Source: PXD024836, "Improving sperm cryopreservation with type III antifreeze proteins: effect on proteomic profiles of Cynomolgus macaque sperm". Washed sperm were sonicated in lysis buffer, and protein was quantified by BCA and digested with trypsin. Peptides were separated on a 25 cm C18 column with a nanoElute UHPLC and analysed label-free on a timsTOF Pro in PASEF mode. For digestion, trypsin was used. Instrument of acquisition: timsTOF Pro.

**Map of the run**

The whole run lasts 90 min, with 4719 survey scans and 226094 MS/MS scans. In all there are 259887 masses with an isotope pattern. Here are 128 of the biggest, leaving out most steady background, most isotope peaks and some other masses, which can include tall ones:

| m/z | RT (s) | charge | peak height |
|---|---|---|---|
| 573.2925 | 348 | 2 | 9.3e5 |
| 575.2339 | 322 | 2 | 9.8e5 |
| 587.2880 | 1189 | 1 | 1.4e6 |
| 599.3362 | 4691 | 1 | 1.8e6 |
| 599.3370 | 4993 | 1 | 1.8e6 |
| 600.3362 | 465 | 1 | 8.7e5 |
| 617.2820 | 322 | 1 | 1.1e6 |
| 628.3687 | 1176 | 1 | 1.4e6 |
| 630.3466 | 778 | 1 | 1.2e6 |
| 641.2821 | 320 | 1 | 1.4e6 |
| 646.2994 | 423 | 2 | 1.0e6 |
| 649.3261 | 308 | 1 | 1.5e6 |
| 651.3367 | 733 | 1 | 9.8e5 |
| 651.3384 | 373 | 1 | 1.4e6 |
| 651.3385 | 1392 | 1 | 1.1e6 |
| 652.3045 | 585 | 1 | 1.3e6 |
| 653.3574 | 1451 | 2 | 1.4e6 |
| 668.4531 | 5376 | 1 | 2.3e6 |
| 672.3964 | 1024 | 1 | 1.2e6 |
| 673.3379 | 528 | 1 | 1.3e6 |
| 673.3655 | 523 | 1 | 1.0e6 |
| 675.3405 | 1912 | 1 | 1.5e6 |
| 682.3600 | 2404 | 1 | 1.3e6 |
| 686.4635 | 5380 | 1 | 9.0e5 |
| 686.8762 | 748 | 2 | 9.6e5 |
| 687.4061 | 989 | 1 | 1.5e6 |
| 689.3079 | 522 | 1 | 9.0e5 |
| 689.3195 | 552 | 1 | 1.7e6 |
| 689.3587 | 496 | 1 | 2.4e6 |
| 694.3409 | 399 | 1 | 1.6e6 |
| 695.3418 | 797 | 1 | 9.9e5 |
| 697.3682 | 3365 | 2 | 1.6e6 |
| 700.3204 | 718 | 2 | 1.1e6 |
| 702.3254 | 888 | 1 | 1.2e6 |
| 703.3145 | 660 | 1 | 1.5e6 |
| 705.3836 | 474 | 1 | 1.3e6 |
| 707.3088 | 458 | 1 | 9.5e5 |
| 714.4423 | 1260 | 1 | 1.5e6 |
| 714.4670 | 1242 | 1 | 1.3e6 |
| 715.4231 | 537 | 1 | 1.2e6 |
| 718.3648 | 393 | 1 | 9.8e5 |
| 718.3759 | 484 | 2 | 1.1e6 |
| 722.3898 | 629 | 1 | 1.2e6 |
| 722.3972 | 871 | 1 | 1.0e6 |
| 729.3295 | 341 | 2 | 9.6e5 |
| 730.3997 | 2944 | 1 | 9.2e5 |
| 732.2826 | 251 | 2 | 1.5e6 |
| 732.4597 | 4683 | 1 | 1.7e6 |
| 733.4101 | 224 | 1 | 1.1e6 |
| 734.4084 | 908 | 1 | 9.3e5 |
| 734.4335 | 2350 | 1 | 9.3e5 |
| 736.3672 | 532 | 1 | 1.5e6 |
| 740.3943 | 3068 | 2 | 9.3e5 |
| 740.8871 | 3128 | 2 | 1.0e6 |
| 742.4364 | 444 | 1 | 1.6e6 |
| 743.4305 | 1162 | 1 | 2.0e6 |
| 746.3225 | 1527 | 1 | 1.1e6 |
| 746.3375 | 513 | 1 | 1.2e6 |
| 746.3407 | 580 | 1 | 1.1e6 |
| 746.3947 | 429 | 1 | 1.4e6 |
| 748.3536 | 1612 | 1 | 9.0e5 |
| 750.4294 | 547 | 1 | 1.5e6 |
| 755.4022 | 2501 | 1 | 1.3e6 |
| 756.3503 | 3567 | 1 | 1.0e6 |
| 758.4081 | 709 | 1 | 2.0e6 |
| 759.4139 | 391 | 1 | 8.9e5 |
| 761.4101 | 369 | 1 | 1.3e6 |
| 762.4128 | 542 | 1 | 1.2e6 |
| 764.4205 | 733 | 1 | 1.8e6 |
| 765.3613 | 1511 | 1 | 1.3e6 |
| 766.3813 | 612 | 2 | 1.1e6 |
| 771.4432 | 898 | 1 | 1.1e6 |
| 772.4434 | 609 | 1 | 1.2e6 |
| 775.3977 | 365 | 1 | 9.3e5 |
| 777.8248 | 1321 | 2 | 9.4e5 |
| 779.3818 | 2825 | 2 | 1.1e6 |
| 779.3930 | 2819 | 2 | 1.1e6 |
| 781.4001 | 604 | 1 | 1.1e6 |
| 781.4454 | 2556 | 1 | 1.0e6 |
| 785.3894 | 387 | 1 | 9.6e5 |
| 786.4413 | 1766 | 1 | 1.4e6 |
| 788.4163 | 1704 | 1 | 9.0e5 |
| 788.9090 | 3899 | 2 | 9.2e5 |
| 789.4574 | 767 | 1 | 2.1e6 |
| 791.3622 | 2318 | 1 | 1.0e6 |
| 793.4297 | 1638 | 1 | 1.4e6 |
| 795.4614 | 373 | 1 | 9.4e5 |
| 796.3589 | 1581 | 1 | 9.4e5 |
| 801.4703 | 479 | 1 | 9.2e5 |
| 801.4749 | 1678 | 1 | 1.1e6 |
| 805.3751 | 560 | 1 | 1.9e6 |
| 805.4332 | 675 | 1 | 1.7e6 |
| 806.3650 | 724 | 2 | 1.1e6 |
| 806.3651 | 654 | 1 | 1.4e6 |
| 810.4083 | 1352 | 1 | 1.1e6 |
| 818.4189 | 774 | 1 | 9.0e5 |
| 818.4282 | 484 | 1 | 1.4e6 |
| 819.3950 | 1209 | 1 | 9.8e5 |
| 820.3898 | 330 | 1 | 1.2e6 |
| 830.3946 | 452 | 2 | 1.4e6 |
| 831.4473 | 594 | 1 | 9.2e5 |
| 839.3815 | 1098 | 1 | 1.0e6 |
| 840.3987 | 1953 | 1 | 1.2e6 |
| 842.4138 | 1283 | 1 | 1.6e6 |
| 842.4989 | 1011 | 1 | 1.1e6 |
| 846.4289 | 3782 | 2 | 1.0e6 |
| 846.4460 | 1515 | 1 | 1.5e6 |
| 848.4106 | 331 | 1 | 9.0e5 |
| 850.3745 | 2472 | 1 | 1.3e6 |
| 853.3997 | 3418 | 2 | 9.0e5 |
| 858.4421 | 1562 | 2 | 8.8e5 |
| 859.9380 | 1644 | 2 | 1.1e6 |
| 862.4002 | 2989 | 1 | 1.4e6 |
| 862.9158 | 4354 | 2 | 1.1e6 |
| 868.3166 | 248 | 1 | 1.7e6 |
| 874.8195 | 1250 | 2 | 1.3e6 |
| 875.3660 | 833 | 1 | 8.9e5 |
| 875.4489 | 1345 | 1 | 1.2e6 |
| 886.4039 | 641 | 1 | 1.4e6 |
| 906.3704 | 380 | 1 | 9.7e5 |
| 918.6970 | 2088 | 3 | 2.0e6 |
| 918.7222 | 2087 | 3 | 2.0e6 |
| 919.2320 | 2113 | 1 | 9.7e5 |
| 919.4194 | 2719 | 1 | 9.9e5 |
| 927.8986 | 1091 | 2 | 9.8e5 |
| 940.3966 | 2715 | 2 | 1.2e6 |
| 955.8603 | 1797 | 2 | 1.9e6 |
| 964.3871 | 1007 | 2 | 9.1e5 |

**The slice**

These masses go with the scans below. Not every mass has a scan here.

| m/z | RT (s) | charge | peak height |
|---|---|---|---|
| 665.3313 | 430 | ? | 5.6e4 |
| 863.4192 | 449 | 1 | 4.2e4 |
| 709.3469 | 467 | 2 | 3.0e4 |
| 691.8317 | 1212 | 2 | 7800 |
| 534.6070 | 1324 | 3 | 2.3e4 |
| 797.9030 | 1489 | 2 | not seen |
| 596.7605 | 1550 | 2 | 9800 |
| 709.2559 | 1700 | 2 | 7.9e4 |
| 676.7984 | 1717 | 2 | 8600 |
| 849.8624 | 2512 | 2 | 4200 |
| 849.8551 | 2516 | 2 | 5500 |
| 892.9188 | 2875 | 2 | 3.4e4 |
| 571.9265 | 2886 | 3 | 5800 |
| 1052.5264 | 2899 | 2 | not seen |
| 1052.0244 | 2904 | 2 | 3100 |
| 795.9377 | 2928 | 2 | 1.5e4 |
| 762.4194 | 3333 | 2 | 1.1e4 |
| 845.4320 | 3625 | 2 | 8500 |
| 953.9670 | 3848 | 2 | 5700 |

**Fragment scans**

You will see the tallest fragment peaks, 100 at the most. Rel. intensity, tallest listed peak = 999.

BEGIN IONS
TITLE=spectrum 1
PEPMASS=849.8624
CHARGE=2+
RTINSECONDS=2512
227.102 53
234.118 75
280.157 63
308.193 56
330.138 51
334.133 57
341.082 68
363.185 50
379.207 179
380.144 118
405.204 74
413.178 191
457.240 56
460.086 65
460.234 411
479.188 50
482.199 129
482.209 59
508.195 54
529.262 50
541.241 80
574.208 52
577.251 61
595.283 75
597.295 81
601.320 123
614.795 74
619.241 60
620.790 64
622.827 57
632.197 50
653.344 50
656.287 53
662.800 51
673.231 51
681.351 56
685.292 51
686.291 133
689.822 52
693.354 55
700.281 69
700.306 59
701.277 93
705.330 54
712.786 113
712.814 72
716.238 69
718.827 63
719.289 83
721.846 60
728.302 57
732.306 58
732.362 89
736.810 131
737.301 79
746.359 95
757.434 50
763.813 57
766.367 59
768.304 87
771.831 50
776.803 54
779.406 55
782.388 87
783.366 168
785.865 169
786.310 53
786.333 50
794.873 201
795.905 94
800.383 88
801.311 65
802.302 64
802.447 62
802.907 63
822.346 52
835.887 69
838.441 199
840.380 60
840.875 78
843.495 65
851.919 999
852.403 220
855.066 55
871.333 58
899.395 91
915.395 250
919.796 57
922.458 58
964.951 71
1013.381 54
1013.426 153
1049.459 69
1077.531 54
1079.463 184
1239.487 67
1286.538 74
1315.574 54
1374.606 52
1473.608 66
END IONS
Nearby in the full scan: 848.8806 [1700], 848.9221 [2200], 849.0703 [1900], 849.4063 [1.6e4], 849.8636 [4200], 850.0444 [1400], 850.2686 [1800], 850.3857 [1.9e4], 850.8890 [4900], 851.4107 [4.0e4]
Annotation: 363.19 = y3; 460.23 = y4; 597.30 = y5; 783.37 = y6; 1013.43 = y8; 1286.54 = y10; 736.81 = y11^2; 227.10 = b2; 413.18 = b3; 686.29 = b5; 801.31 = b6; 1239.49 = b9; 776.80 = b12^2; 728.30 = y11-NH3^2
Leading candidate: PEWC[+57.0215]LDDWHPSEK
Chance of being right: 90%
Runners-up: nothing close

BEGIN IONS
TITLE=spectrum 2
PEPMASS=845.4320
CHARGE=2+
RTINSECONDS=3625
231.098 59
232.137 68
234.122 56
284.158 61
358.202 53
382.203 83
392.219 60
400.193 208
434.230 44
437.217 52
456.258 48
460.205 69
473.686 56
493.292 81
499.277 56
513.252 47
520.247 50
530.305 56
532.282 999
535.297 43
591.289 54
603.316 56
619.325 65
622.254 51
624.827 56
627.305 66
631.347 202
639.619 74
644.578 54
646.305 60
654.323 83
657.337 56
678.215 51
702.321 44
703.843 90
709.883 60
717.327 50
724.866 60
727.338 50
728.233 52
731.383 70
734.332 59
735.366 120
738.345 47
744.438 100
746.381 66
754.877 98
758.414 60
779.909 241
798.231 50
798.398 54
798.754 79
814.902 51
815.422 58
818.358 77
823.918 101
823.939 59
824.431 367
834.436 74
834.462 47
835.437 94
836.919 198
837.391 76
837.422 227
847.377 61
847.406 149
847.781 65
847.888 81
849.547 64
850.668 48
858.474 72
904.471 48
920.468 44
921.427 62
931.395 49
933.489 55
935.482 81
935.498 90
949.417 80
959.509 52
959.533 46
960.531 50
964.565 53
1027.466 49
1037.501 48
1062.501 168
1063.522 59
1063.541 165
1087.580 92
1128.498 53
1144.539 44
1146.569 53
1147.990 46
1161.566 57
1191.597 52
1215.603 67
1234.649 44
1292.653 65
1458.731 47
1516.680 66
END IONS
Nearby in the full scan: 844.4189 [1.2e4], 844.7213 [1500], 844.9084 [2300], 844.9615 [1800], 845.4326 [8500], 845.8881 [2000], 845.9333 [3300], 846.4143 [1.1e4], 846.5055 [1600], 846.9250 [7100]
Annotation: 232.14 = y2; 735.37 = y6; 834.44 = y7; 935.50 = y8; 1063.54 = y9; 532.28 = y9^2; 1191.60 = y10; 731.38 = y12^2; 779.91 = y13^2; 400.19 = b3; 1458.73 = b12; 738.35 = b6-NH3; 836.92 = parent-NH3^2; 837.42 = parent-NH3^2 isotope
Leading candidate: MPK[+43.0058]VQQTVQDLFGR
Chance of being right: 90%
Runners-up: nothing close

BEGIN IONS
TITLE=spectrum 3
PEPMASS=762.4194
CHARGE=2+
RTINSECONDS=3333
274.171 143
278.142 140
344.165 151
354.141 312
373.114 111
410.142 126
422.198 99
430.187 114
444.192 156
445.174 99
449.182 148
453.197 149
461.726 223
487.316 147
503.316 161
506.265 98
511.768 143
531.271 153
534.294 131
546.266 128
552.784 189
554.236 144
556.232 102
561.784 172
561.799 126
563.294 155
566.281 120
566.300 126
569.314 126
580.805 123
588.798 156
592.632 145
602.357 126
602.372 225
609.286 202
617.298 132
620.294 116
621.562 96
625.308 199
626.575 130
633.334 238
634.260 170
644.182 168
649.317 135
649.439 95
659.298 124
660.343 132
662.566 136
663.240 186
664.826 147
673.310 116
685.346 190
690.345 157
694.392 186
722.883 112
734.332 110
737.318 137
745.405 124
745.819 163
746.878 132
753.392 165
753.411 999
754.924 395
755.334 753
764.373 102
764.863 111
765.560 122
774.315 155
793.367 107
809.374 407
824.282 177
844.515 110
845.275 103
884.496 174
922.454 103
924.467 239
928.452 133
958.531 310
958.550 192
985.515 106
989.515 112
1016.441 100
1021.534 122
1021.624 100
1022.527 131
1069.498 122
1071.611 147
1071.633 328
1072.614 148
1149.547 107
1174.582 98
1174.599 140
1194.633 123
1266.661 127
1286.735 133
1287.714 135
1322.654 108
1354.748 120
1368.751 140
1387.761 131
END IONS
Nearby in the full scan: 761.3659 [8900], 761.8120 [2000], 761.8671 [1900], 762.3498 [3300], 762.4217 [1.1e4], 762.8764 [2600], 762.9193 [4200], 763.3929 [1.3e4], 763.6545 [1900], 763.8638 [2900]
Annotation: 503.32 = y5; 602.37 = y6; 844.52 = y8; 958.55 = y9; 1071.63 = y10; 354.14 = b3; 566.30 = b5; 809.37 = b7; 922.45 = b8; 461.73 = b8^2; 1021.53 = b9; 561.80 = b10^2; 1368.75 = y13-H2O; 552.78 = b10-H2O^2; 588.80 = b11-NH3^2; 753.41 = parent-H2O^2
Leading candidate: HTDVLNEIVTAAIK
Chance of being right: 99%
Runners-up: nothing close

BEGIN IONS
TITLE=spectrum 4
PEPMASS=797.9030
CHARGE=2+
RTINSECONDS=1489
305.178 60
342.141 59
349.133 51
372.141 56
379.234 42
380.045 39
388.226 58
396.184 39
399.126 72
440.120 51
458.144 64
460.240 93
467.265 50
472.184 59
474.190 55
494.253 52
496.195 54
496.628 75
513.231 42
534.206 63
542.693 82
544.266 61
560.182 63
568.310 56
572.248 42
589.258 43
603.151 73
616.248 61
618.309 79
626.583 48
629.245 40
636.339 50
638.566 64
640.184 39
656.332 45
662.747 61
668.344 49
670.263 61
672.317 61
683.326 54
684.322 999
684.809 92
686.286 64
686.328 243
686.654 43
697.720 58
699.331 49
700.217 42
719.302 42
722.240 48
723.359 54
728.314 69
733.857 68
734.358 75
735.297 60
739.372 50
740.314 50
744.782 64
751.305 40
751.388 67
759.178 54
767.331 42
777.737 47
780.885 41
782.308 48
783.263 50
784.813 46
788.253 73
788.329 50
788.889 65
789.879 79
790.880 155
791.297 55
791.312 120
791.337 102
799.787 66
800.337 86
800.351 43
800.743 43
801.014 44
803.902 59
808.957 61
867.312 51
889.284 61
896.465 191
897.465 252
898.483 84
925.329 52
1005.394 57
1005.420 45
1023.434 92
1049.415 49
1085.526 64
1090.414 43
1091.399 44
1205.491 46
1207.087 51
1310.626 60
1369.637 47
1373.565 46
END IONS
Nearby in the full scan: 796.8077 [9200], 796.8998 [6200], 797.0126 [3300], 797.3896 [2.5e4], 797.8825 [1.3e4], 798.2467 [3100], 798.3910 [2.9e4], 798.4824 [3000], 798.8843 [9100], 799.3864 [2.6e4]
Annotation: 460.24 = y4; 686.33 = y6; 896.47 = y8; 684.32 = y13^2; 733.86 = y14^2; 568.31 = b6; 572.25 = y5-NH3; 494.25 = b5-NH3; 788.89 = parent-H2O^2; 472.18 = int. PGEGM; 734.36 = y14^2 isotope
Leading candidate: KVPGEGMPLPEDPTK
Chance of being right: 90%
Runners-up: nothing close

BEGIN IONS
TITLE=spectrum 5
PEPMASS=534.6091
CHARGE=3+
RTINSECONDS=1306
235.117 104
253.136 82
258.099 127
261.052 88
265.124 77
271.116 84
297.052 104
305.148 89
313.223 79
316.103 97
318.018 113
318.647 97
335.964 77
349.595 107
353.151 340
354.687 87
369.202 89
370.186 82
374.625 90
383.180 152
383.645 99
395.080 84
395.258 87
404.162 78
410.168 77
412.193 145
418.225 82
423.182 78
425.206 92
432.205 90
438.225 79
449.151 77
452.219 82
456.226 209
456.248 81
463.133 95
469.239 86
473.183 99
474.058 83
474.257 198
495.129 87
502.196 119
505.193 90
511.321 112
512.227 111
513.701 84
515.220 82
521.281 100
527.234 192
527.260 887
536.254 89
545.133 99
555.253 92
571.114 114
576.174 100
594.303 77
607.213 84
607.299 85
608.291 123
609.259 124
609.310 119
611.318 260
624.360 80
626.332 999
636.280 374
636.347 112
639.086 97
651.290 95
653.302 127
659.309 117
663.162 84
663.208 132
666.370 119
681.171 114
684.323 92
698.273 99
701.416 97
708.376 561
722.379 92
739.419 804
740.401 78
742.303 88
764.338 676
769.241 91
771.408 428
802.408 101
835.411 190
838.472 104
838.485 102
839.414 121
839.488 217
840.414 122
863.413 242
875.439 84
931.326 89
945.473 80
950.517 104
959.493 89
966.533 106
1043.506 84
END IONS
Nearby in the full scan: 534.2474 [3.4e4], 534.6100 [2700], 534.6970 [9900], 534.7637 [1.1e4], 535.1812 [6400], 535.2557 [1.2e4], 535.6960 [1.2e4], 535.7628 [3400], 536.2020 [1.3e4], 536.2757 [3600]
Annotation: 369.20 = y3; 456.23 = y4; 527.26 = y5; 626.33 = y6; 739.42 = y7; 838.49 = y8; 966.53 = y9; 353.15 = b3; 636.28 = b5; 318.65 = b5^2; 764.34 = b6; 863.41 = b7; 432.21 = b7^2; 438.23 = y4-H2O; 609.31 = y6-NH3; 722.38 = y7-NH3; 608.29 = a5; 835.41 = a7; 412.19 = int. QPW
Leading candidate: HSQPWQVLVASHGR
Chance of being right: 99%
Runners-up: nothing close

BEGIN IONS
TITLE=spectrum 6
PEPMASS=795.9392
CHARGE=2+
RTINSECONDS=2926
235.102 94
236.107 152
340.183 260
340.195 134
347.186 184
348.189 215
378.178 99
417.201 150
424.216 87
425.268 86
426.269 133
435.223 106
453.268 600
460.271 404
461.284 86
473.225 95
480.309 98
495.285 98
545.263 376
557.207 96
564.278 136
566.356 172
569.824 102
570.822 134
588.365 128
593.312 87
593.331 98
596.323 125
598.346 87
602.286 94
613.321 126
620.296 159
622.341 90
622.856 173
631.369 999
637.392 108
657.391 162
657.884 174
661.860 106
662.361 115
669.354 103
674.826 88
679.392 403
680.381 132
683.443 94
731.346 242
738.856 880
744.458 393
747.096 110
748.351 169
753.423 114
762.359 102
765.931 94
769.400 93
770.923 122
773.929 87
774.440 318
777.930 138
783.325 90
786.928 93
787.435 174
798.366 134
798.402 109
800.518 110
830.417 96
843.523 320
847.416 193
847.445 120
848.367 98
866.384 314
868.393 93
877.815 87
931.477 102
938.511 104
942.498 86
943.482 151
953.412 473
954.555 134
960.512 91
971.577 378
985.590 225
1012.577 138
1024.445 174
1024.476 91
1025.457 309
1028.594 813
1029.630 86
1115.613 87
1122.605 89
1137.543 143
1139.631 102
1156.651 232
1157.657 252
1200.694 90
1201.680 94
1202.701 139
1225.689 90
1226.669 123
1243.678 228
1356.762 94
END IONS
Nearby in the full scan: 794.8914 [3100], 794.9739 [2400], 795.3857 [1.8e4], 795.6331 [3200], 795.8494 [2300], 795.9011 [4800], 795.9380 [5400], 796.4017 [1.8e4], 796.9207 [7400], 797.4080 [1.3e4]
Annotation: 347.19 = y3; 460.27 = y4; 631.37 = y5; 744.46 = y6; 843.52 = y7; 971.58 = y8; 1028.59 = y9; 1156.65 = y10; 1243.68 = y11; 622.34 = y11^2; 1356.76 = y12; 235.10 = b2; 348.19 = b3; 435.22 = b4; 620.30 = b6; 748.35 = b7; 847.42 = b8; 960.51 = b9; 622.86 = b11^2; 954.56 = y8-NH3; 1139.63 = y10-NH3; 569.82 = y10-H2O^2; 1225.69 = y11-H2O; 417.20 = b4-H2O; 545.26 = b5-H2O; 602.29 = b6-H2O; 942.50 = b9-H2O; 943.48 = b9-NH3; 1226.67 = b11-H2O; 786.93 = parent-H2O^2; 787.44 = parent-NH3^2; 1157.66 = y10 isotope
Leading candidate: SFLSQGQVLK[+43.0058]LEAK
Chance of being right: 90%
Runners-up: nothing close

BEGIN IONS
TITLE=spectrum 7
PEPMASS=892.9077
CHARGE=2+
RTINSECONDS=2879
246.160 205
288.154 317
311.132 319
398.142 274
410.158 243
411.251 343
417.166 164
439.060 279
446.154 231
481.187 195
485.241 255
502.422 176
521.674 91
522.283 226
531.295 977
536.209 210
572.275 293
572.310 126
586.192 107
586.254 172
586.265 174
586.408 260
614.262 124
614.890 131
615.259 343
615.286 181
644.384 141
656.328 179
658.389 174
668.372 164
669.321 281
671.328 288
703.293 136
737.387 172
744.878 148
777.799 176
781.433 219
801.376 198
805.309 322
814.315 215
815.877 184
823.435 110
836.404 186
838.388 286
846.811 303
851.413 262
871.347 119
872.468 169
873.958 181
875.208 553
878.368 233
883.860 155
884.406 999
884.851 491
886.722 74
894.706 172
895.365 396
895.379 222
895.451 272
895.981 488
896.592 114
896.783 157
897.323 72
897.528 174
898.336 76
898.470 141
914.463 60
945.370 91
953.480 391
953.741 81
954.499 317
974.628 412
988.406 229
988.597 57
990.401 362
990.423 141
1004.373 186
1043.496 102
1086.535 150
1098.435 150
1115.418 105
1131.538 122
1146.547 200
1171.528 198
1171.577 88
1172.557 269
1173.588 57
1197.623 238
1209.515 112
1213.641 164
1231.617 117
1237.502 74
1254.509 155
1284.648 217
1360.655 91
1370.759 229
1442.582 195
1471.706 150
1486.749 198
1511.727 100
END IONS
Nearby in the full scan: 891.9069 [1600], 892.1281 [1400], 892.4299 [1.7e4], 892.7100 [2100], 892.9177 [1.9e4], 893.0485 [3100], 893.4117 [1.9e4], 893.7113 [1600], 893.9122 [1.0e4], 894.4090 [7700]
Annotation: 246.16 = y2; 531.30 = y4; 644.38 = y5; 781.43 = y6; 953.48 = y8; 1171.58 = y10; 1284.65 = y11; 671.33 = y12^2; 815.88 = y14^2; 614.26 = b6; 1004.37 = b10; 1254.51 = b12; 814.32 = b8-H2O; 871.35 = b9-H2O; 586.27 = a6; 884.41 = parent-NH3^2
Leading candidate: GPC[+57.0215]EGISMGDHLWVAR
Chance of being right: 99%
Runners-up: nothing close

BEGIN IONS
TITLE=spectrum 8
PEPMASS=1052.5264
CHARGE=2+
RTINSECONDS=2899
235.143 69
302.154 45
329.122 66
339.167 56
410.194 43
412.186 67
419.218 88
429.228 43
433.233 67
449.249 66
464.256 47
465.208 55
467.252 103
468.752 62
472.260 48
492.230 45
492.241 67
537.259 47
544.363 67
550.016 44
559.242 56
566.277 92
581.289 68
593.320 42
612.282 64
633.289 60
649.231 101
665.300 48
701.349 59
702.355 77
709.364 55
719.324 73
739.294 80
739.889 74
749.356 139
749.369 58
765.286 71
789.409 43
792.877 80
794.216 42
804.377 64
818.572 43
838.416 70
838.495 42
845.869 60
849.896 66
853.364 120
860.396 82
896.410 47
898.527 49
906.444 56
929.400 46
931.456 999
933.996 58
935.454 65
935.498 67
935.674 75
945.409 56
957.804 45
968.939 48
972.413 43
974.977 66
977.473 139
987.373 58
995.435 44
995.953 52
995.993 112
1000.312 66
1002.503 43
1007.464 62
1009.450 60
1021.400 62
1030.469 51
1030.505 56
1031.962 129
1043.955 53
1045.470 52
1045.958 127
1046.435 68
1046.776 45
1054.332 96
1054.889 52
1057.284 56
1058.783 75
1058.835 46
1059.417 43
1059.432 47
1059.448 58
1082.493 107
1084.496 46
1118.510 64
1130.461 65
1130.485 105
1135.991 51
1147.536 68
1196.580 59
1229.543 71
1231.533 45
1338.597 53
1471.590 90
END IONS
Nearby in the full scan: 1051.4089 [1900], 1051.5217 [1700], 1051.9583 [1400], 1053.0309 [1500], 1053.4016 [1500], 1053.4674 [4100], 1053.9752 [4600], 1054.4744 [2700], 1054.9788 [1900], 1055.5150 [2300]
Annotation: 838.42 = y7; 1082.49 = y9; 931.46 = y17^2; 467.25 = b4; 449.25 = b4-H2O
Leading candidate: LQPQPSGVTIDESFITENK picked at isotope +1
Chance of being right: 35%
Runners-up: something else, probability 65%

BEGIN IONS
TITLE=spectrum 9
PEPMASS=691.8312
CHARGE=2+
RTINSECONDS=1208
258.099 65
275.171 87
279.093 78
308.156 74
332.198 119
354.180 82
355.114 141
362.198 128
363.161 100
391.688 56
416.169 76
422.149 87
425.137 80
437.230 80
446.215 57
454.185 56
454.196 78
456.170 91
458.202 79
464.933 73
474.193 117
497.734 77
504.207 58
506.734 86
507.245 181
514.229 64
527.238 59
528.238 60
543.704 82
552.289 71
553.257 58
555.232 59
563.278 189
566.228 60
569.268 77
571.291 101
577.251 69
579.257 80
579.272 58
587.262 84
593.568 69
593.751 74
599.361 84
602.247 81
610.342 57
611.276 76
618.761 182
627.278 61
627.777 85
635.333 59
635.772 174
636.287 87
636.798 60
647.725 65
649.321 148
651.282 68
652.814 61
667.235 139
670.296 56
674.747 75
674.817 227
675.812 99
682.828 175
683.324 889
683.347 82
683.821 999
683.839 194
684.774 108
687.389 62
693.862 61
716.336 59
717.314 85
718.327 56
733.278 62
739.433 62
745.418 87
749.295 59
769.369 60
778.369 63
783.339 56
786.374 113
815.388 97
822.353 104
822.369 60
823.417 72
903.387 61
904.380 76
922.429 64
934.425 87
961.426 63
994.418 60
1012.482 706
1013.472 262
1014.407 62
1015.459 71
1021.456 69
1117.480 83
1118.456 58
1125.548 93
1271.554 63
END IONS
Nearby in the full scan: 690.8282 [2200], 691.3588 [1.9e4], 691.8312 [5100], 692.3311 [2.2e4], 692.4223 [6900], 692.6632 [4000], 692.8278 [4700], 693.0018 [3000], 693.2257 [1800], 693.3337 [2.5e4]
Annotation: 362.20 = y3; 649.32 = y5; 786.37 = y6; 506.73 = y8^2; 1125.55 = y9; 563.28 = y9^2; 1021.46 = b8; 446.22 = y4-NH3; 497.73 = y8-H2O^2; 579.27 = b5-H2O; 717.31 = b6-NH3; 903.39 = b7-NH3; 1117.48 = b9-H2O; 682.83 = parent-H2O^2; 651.28 = int. PEHWT
Leading candidate: QELPEHWTNTK
Chance of being right: 85%
Runners-up: something else, probability 15%

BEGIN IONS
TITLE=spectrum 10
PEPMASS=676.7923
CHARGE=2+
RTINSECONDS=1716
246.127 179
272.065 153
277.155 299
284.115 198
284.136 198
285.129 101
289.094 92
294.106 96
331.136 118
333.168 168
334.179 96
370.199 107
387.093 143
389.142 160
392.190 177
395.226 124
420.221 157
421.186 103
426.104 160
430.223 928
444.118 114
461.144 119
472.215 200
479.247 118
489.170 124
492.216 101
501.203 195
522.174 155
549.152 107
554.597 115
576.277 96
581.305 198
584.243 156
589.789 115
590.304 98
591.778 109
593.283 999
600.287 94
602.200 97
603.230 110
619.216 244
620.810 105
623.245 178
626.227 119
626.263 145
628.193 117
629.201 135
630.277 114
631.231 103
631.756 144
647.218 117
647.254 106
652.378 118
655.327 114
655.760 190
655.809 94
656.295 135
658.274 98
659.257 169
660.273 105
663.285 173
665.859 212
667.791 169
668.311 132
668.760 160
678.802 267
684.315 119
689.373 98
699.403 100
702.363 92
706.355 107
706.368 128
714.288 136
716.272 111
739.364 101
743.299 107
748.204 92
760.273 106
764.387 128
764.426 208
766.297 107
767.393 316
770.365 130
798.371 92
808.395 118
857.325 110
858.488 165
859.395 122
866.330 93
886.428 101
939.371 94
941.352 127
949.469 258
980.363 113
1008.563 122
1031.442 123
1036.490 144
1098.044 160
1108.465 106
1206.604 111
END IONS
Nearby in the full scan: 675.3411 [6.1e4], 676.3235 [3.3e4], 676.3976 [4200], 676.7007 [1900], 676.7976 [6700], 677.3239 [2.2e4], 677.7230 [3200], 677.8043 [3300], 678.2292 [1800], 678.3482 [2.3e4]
Annotation: 333.17 = y3; 430.22 = y4; 593.28 = y5; 706.37 = y6; 949.47 = y8; 289.09 = b2; 461.14 = b4; 647.22 = b5; 272.07 = b2-NH3; 387.09 = b3-NH3; 444.12 = b4-NH3; 629.20 = b5-H2O; 667.79 = parent-H2O^2; 472.22 = int. DGWI
Leading candidate: C[+57.0215]QDGWIYPDAK
Chance of being right: 99%
Runners-up: nothing close

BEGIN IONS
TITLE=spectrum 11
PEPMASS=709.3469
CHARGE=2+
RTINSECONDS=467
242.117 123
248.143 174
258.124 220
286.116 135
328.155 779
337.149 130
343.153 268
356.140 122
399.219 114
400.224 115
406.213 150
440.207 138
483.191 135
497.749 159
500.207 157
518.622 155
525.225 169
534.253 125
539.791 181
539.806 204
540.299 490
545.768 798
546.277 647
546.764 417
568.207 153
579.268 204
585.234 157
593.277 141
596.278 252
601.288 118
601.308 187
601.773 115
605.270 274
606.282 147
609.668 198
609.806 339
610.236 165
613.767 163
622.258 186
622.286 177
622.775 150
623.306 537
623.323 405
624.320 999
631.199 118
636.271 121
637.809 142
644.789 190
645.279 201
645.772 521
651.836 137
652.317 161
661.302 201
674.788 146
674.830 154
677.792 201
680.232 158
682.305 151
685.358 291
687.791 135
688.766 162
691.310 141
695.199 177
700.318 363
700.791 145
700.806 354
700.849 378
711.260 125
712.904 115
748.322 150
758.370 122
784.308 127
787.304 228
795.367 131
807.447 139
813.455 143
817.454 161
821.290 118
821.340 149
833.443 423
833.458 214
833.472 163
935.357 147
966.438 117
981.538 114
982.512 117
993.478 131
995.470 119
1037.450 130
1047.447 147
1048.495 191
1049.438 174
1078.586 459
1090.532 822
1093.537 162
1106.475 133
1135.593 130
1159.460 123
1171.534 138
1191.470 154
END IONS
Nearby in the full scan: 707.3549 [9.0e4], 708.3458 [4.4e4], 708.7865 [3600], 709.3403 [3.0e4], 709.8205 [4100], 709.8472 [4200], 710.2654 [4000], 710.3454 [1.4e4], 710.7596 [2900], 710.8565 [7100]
Annotation: 623.32 = y5; 833.46 = y7; 993.48 = y8; 1090.53 = y9; 545.77 = y9^2; 609.81 = y10^2; 328.16 = b4; 585.23 = b6; 682.31 = b7; 795.37 = b8; 579.27 = b11^2; 606.28 = y5-NH3; 601.29 = y10-NH3^2; 568.21 = b6-NH3; 700.85 = parent-NH3^2
Leading candidate: AGAQPC[+57.0215]PLPQHNK
Chance of being right: 99%
Runners-up: nothing close

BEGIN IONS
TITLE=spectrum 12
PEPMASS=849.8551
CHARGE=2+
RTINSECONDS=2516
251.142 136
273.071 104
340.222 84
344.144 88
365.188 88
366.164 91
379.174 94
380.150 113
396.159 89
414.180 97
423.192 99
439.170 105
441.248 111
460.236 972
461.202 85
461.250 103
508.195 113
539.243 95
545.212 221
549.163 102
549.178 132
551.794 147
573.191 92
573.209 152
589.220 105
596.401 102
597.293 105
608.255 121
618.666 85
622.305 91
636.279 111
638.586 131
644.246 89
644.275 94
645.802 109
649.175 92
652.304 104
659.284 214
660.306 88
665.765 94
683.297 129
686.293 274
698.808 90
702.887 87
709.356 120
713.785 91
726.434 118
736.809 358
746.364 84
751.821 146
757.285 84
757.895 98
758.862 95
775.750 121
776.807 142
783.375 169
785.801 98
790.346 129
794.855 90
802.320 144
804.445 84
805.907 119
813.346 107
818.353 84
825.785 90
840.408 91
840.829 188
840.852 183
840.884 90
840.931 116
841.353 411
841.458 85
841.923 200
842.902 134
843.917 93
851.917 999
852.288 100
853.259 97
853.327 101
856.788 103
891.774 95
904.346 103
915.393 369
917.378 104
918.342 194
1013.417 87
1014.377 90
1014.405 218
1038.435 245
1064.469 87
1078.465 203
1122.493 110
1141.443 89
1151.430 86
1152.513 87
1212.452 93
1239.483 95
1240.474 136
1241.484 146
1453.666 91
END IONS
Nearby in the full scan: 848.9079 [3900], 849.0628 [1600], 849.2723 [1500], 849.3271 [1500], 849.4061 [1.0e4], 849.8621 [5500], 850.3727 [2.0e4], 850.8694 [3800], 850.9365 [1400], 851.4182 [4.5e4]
The same precursor as scan 1 and at about the same time. The peaks in common include scan 1's b5, b9, b12^2, y4, y5, y6, y8 and y11^2.
Annotation: 460.24 = y4; 597.29 = y5; 783.38 = y6; 1013.42 = y8; 736.81 = y11^2; 573.21 = b4; 686.29 = b5; 1239.48 = b9; 776.81 = b12^2; 545.21 = a4; 840.85 = parent-H2O^2; 841.35 = parent-NH3^2; 344.14 = int. LDD; 439.17 = int. DWH
Leading candidate: PEWC[+57.0215]LDDWHPSEK
Chance of being right: 99%
Runners-up: nothing close

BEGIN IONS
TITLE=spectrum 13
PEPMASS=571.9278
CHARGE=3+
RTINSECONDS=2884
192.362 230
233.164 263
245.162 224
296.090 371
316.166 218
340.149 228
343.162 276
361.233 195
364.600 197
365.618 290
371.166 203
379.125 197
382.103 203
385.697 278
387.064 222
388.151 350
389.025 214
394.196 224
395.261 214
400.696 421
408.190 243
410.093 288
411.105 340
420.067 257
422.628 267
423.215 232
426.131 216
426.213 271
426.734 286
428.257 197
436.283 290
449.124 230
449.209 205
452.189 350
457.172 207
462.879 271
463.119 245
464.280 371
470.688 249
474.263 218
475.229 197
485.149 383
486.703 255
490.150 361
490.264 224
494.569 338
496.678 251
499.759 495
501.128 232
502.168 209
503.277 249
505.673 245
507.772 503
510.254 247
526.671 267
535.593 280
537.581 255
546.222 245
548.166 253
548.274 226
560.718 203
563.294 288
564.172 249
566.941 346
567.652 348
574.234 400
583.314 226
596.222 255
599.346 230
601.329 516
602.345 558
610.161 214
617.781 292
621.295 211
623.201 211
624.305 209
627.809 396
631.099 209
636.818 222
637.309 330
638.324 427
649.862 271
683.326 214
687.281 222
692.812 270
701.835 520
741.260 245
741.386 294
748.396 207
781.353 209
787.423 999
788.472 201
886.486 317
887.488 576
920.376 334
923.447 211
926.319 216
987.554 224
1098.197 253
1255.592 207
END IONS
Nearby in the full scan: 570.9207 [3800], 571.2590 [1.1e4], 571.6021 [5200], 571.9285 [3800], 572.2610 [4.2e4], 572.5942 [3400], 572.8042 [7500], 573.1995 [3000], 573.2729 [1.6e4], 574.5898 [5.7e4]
Annotation: 464.28 = y4; 601.33 = y5; 787.42 = y6; 886.49 = y7; 507.77 = y8^2; 563.29 = y9^2; 627.81 = y10^2; 385.70 = y6-NH3^2; 683.33 = y11-H2O^2
Leading candidate: ESNEEE[-18.0106]QVWHFLGK
Chance of being right: 25%
Runners-up: ESNEE[-18.0106]EQVWHFLGK, probability 5%; something else, probability 70%

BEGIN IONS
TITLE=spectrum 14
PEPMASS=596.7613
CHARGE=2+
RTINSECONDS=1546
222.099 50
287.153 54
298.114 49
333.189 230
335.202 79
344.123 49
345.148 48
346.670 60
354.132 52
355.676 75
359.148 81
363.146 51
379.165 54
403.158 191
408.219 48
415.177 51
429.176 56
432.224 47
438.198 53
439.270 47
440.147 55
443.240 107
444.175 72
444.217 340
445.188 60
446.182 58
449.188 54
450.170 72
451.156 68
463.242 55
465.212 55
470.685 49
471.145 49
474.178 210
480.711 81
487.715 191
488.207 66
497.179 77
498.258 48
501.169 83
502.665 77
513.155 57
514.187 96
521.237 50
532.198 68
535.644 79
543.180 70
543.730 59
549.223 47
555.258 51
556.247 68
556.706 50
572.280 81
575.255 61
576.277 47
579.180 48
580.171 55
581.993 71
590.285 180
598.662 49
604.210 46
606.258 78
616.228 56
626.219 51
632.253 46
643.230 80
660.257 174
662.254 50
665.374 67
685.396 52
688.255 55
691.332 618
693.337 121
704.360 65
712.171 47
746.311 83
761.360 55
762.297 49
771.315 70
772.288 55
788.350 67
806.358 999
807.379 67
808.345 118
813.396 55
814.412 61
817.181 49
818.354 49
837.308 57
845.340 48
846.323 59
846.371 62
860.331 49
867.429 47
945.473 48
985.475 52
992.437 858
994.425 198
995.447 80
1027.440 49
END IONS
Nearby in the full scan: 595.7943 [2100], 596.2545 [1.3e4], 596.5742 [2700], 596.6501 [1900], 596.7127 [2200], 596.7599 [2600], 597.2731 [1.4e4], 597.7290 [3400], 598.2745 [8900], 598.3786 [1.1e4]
Annotation: 333.19 = y2; 590.29 = y4; 691.33 = y5; 806.36 = y6; 992.44 = y7; 860.33 = b7; 444.22 = y3-NH3; 572.28 = y4-H2O; 788.35 = y6-H2O; 487.72 = y7-H2O^2; 488.21 = y7-NH3^2; 403.16 = int. WDT; 474.18 = int. DTEQ; 532.20 = int. EWDT
Leading candidate: AEWDTEQWK
Chance of being right: 90%
Runners-up: nothing close

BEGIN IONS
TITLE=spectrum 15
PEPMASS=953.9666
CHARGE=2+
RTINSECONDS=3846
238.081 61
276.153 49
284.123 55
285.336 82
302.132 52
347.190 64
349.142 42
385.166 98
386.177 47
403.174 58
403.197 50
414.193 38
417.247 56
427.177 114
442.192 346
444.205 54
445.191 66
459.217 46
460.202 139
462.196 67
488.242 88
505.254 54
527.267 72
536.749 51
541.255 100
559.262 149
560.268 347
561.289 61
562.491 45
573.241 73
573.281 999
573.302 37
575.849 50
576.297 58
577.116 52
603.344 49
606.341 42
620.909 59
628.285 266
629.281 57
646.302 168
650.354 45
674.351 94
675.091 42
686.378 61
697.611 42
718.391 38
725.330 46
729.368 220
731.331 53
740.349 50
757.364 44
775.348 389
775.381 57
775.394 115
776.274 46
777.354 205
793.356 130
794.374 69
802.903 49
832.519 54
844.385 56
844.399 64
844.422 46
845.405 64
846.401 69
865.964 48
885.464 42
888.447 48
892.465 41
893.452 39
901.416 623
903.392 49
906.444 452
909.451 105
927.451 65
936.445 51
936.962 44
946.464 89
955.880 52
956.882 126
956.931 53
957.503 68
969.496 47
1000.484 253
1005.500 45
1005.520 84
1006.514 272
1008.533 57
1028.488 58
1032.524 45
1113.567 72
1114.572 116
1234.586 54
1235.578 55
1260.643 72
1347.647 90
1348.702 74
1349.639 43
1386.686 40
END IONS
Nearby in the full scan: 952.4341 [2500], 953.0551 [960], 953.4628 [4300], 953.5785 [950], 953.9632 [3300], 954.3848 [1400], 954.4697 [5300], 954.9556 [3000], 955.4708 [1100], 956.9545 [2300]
Annotation: 276.15 = y2; 347.19 = y3; 573.28 = y5; 729.37 = y7; 844.40 = y8; 901.42 = y9; 1000.48 = y10; 1113.57 = y11; 1260.64 = y12; 1347.65 = y13; 674.35 = y13^2; 802.90 = y16^2; 560.27 = b6; 794.37 = b8; 1006.51 = b10; 1235.58 = b13; 888.45 = y18-NH3^2; 629.28 = b7-H2O; 417.25 = int. FLVG; 427.18 = int. PEAE; 845.41 = y8 isotope
Leading candidate: [+43.0058]-ATSTGVSFLVGDGVPEAEK
Chance of being right: 85%
Runners-up: something else, probability 15%

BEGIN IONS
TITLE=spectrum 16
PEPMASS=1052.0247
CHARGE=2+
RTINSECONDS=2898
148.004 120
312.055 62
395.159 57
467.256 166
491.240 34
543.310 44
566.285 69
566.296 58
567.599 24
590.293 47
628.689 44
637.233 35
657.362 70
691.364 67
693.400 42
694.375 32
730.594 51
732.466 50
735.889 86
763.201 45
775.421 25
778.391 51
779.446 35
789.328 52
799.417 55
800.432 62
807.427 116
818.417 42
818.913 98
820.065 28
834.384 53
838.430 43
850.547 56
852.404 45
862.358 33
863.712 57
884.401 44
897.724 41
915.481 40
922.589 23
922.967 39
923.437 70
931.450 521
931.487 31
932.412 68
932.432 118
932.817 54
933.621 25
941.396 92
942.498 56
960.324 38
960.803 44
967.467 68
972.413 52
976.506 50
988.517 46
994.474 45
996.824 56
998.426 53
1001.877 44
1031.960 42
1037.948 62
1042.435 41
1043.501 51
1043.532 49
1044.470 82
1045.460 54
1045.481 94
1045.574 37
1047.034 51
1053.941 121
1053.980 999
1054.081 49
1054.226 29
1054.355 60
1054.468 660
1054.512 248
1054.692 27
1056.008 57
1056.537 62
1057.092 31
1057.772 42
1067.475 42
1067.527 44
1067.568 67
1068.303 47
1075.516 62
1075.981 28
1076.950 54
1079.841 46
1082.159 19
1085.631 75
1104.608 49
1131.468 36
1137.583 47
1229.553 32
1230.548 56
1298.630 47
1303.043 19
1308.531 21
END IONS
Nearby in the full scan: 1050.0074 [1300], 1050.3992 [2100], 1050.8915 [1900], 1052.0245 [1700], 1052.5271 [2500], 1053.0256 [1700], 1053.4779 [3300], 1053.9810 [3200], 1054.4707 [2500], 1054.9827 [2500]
Annotation: 491.24 = y4; 838.43 = y7; 967.47 = y8; 818.91 = y15^2; 931.45 = y17^2; 467.26 = b4; 807.43 = b8; 1043.50 = parent-NH3^2
Leading candidate: LQPQPSGVTIDESFITENK
Chance of being right: 90%
Runners-up: nothing close

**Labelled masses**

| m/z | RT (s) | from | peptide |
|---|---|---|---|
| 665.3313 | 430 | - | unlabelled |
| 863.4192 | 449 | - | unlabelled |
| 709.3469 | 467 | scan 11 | AGAQPC[+57.0215]PLPQHNK |
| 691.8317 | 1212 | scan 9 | QELPEHWTNTK |
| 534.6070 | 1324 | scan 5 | HSQPWQVLVASHGR |
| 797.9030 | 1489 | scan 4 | KVPGEGMPLPEDPTK |
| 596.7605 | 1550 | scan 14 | AEWDTEQWK |
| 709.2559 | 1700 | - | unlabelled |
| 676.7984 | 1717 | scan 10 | C[+57.0215]QDGWIYPDAK |
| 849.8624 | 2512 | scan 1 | PEWC[+57.0215]LDDWHPSEK |
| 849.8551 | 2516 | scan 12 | PEWC[+57.0215]LDDWHPSEK |
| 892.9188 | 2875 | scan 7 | GPC[+57.0215]EGISMGDHLWVAR |
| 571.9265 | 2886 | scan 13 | ESNEEE[-18.0106]QVWHFLGK (only a guess) |
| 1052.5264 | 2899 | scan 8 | LQPQPSGVTIDESFITENK picked at isotope +1 (only a guess) |
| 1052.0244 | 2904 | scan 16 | LQPQPSGVTIDESFITENK |
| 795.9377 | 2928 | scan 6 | SFLSQGQVLK[+43.0058]LEAK |
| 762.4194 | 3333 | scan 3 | HTDVLNEIVTAAIK |
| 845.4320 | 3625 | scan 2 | MPK[+43.0058]VQQTVQDLFGR |
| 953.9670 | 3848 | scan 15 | [+43.0058]-ATSTGVSFLVGDGVPEAEK |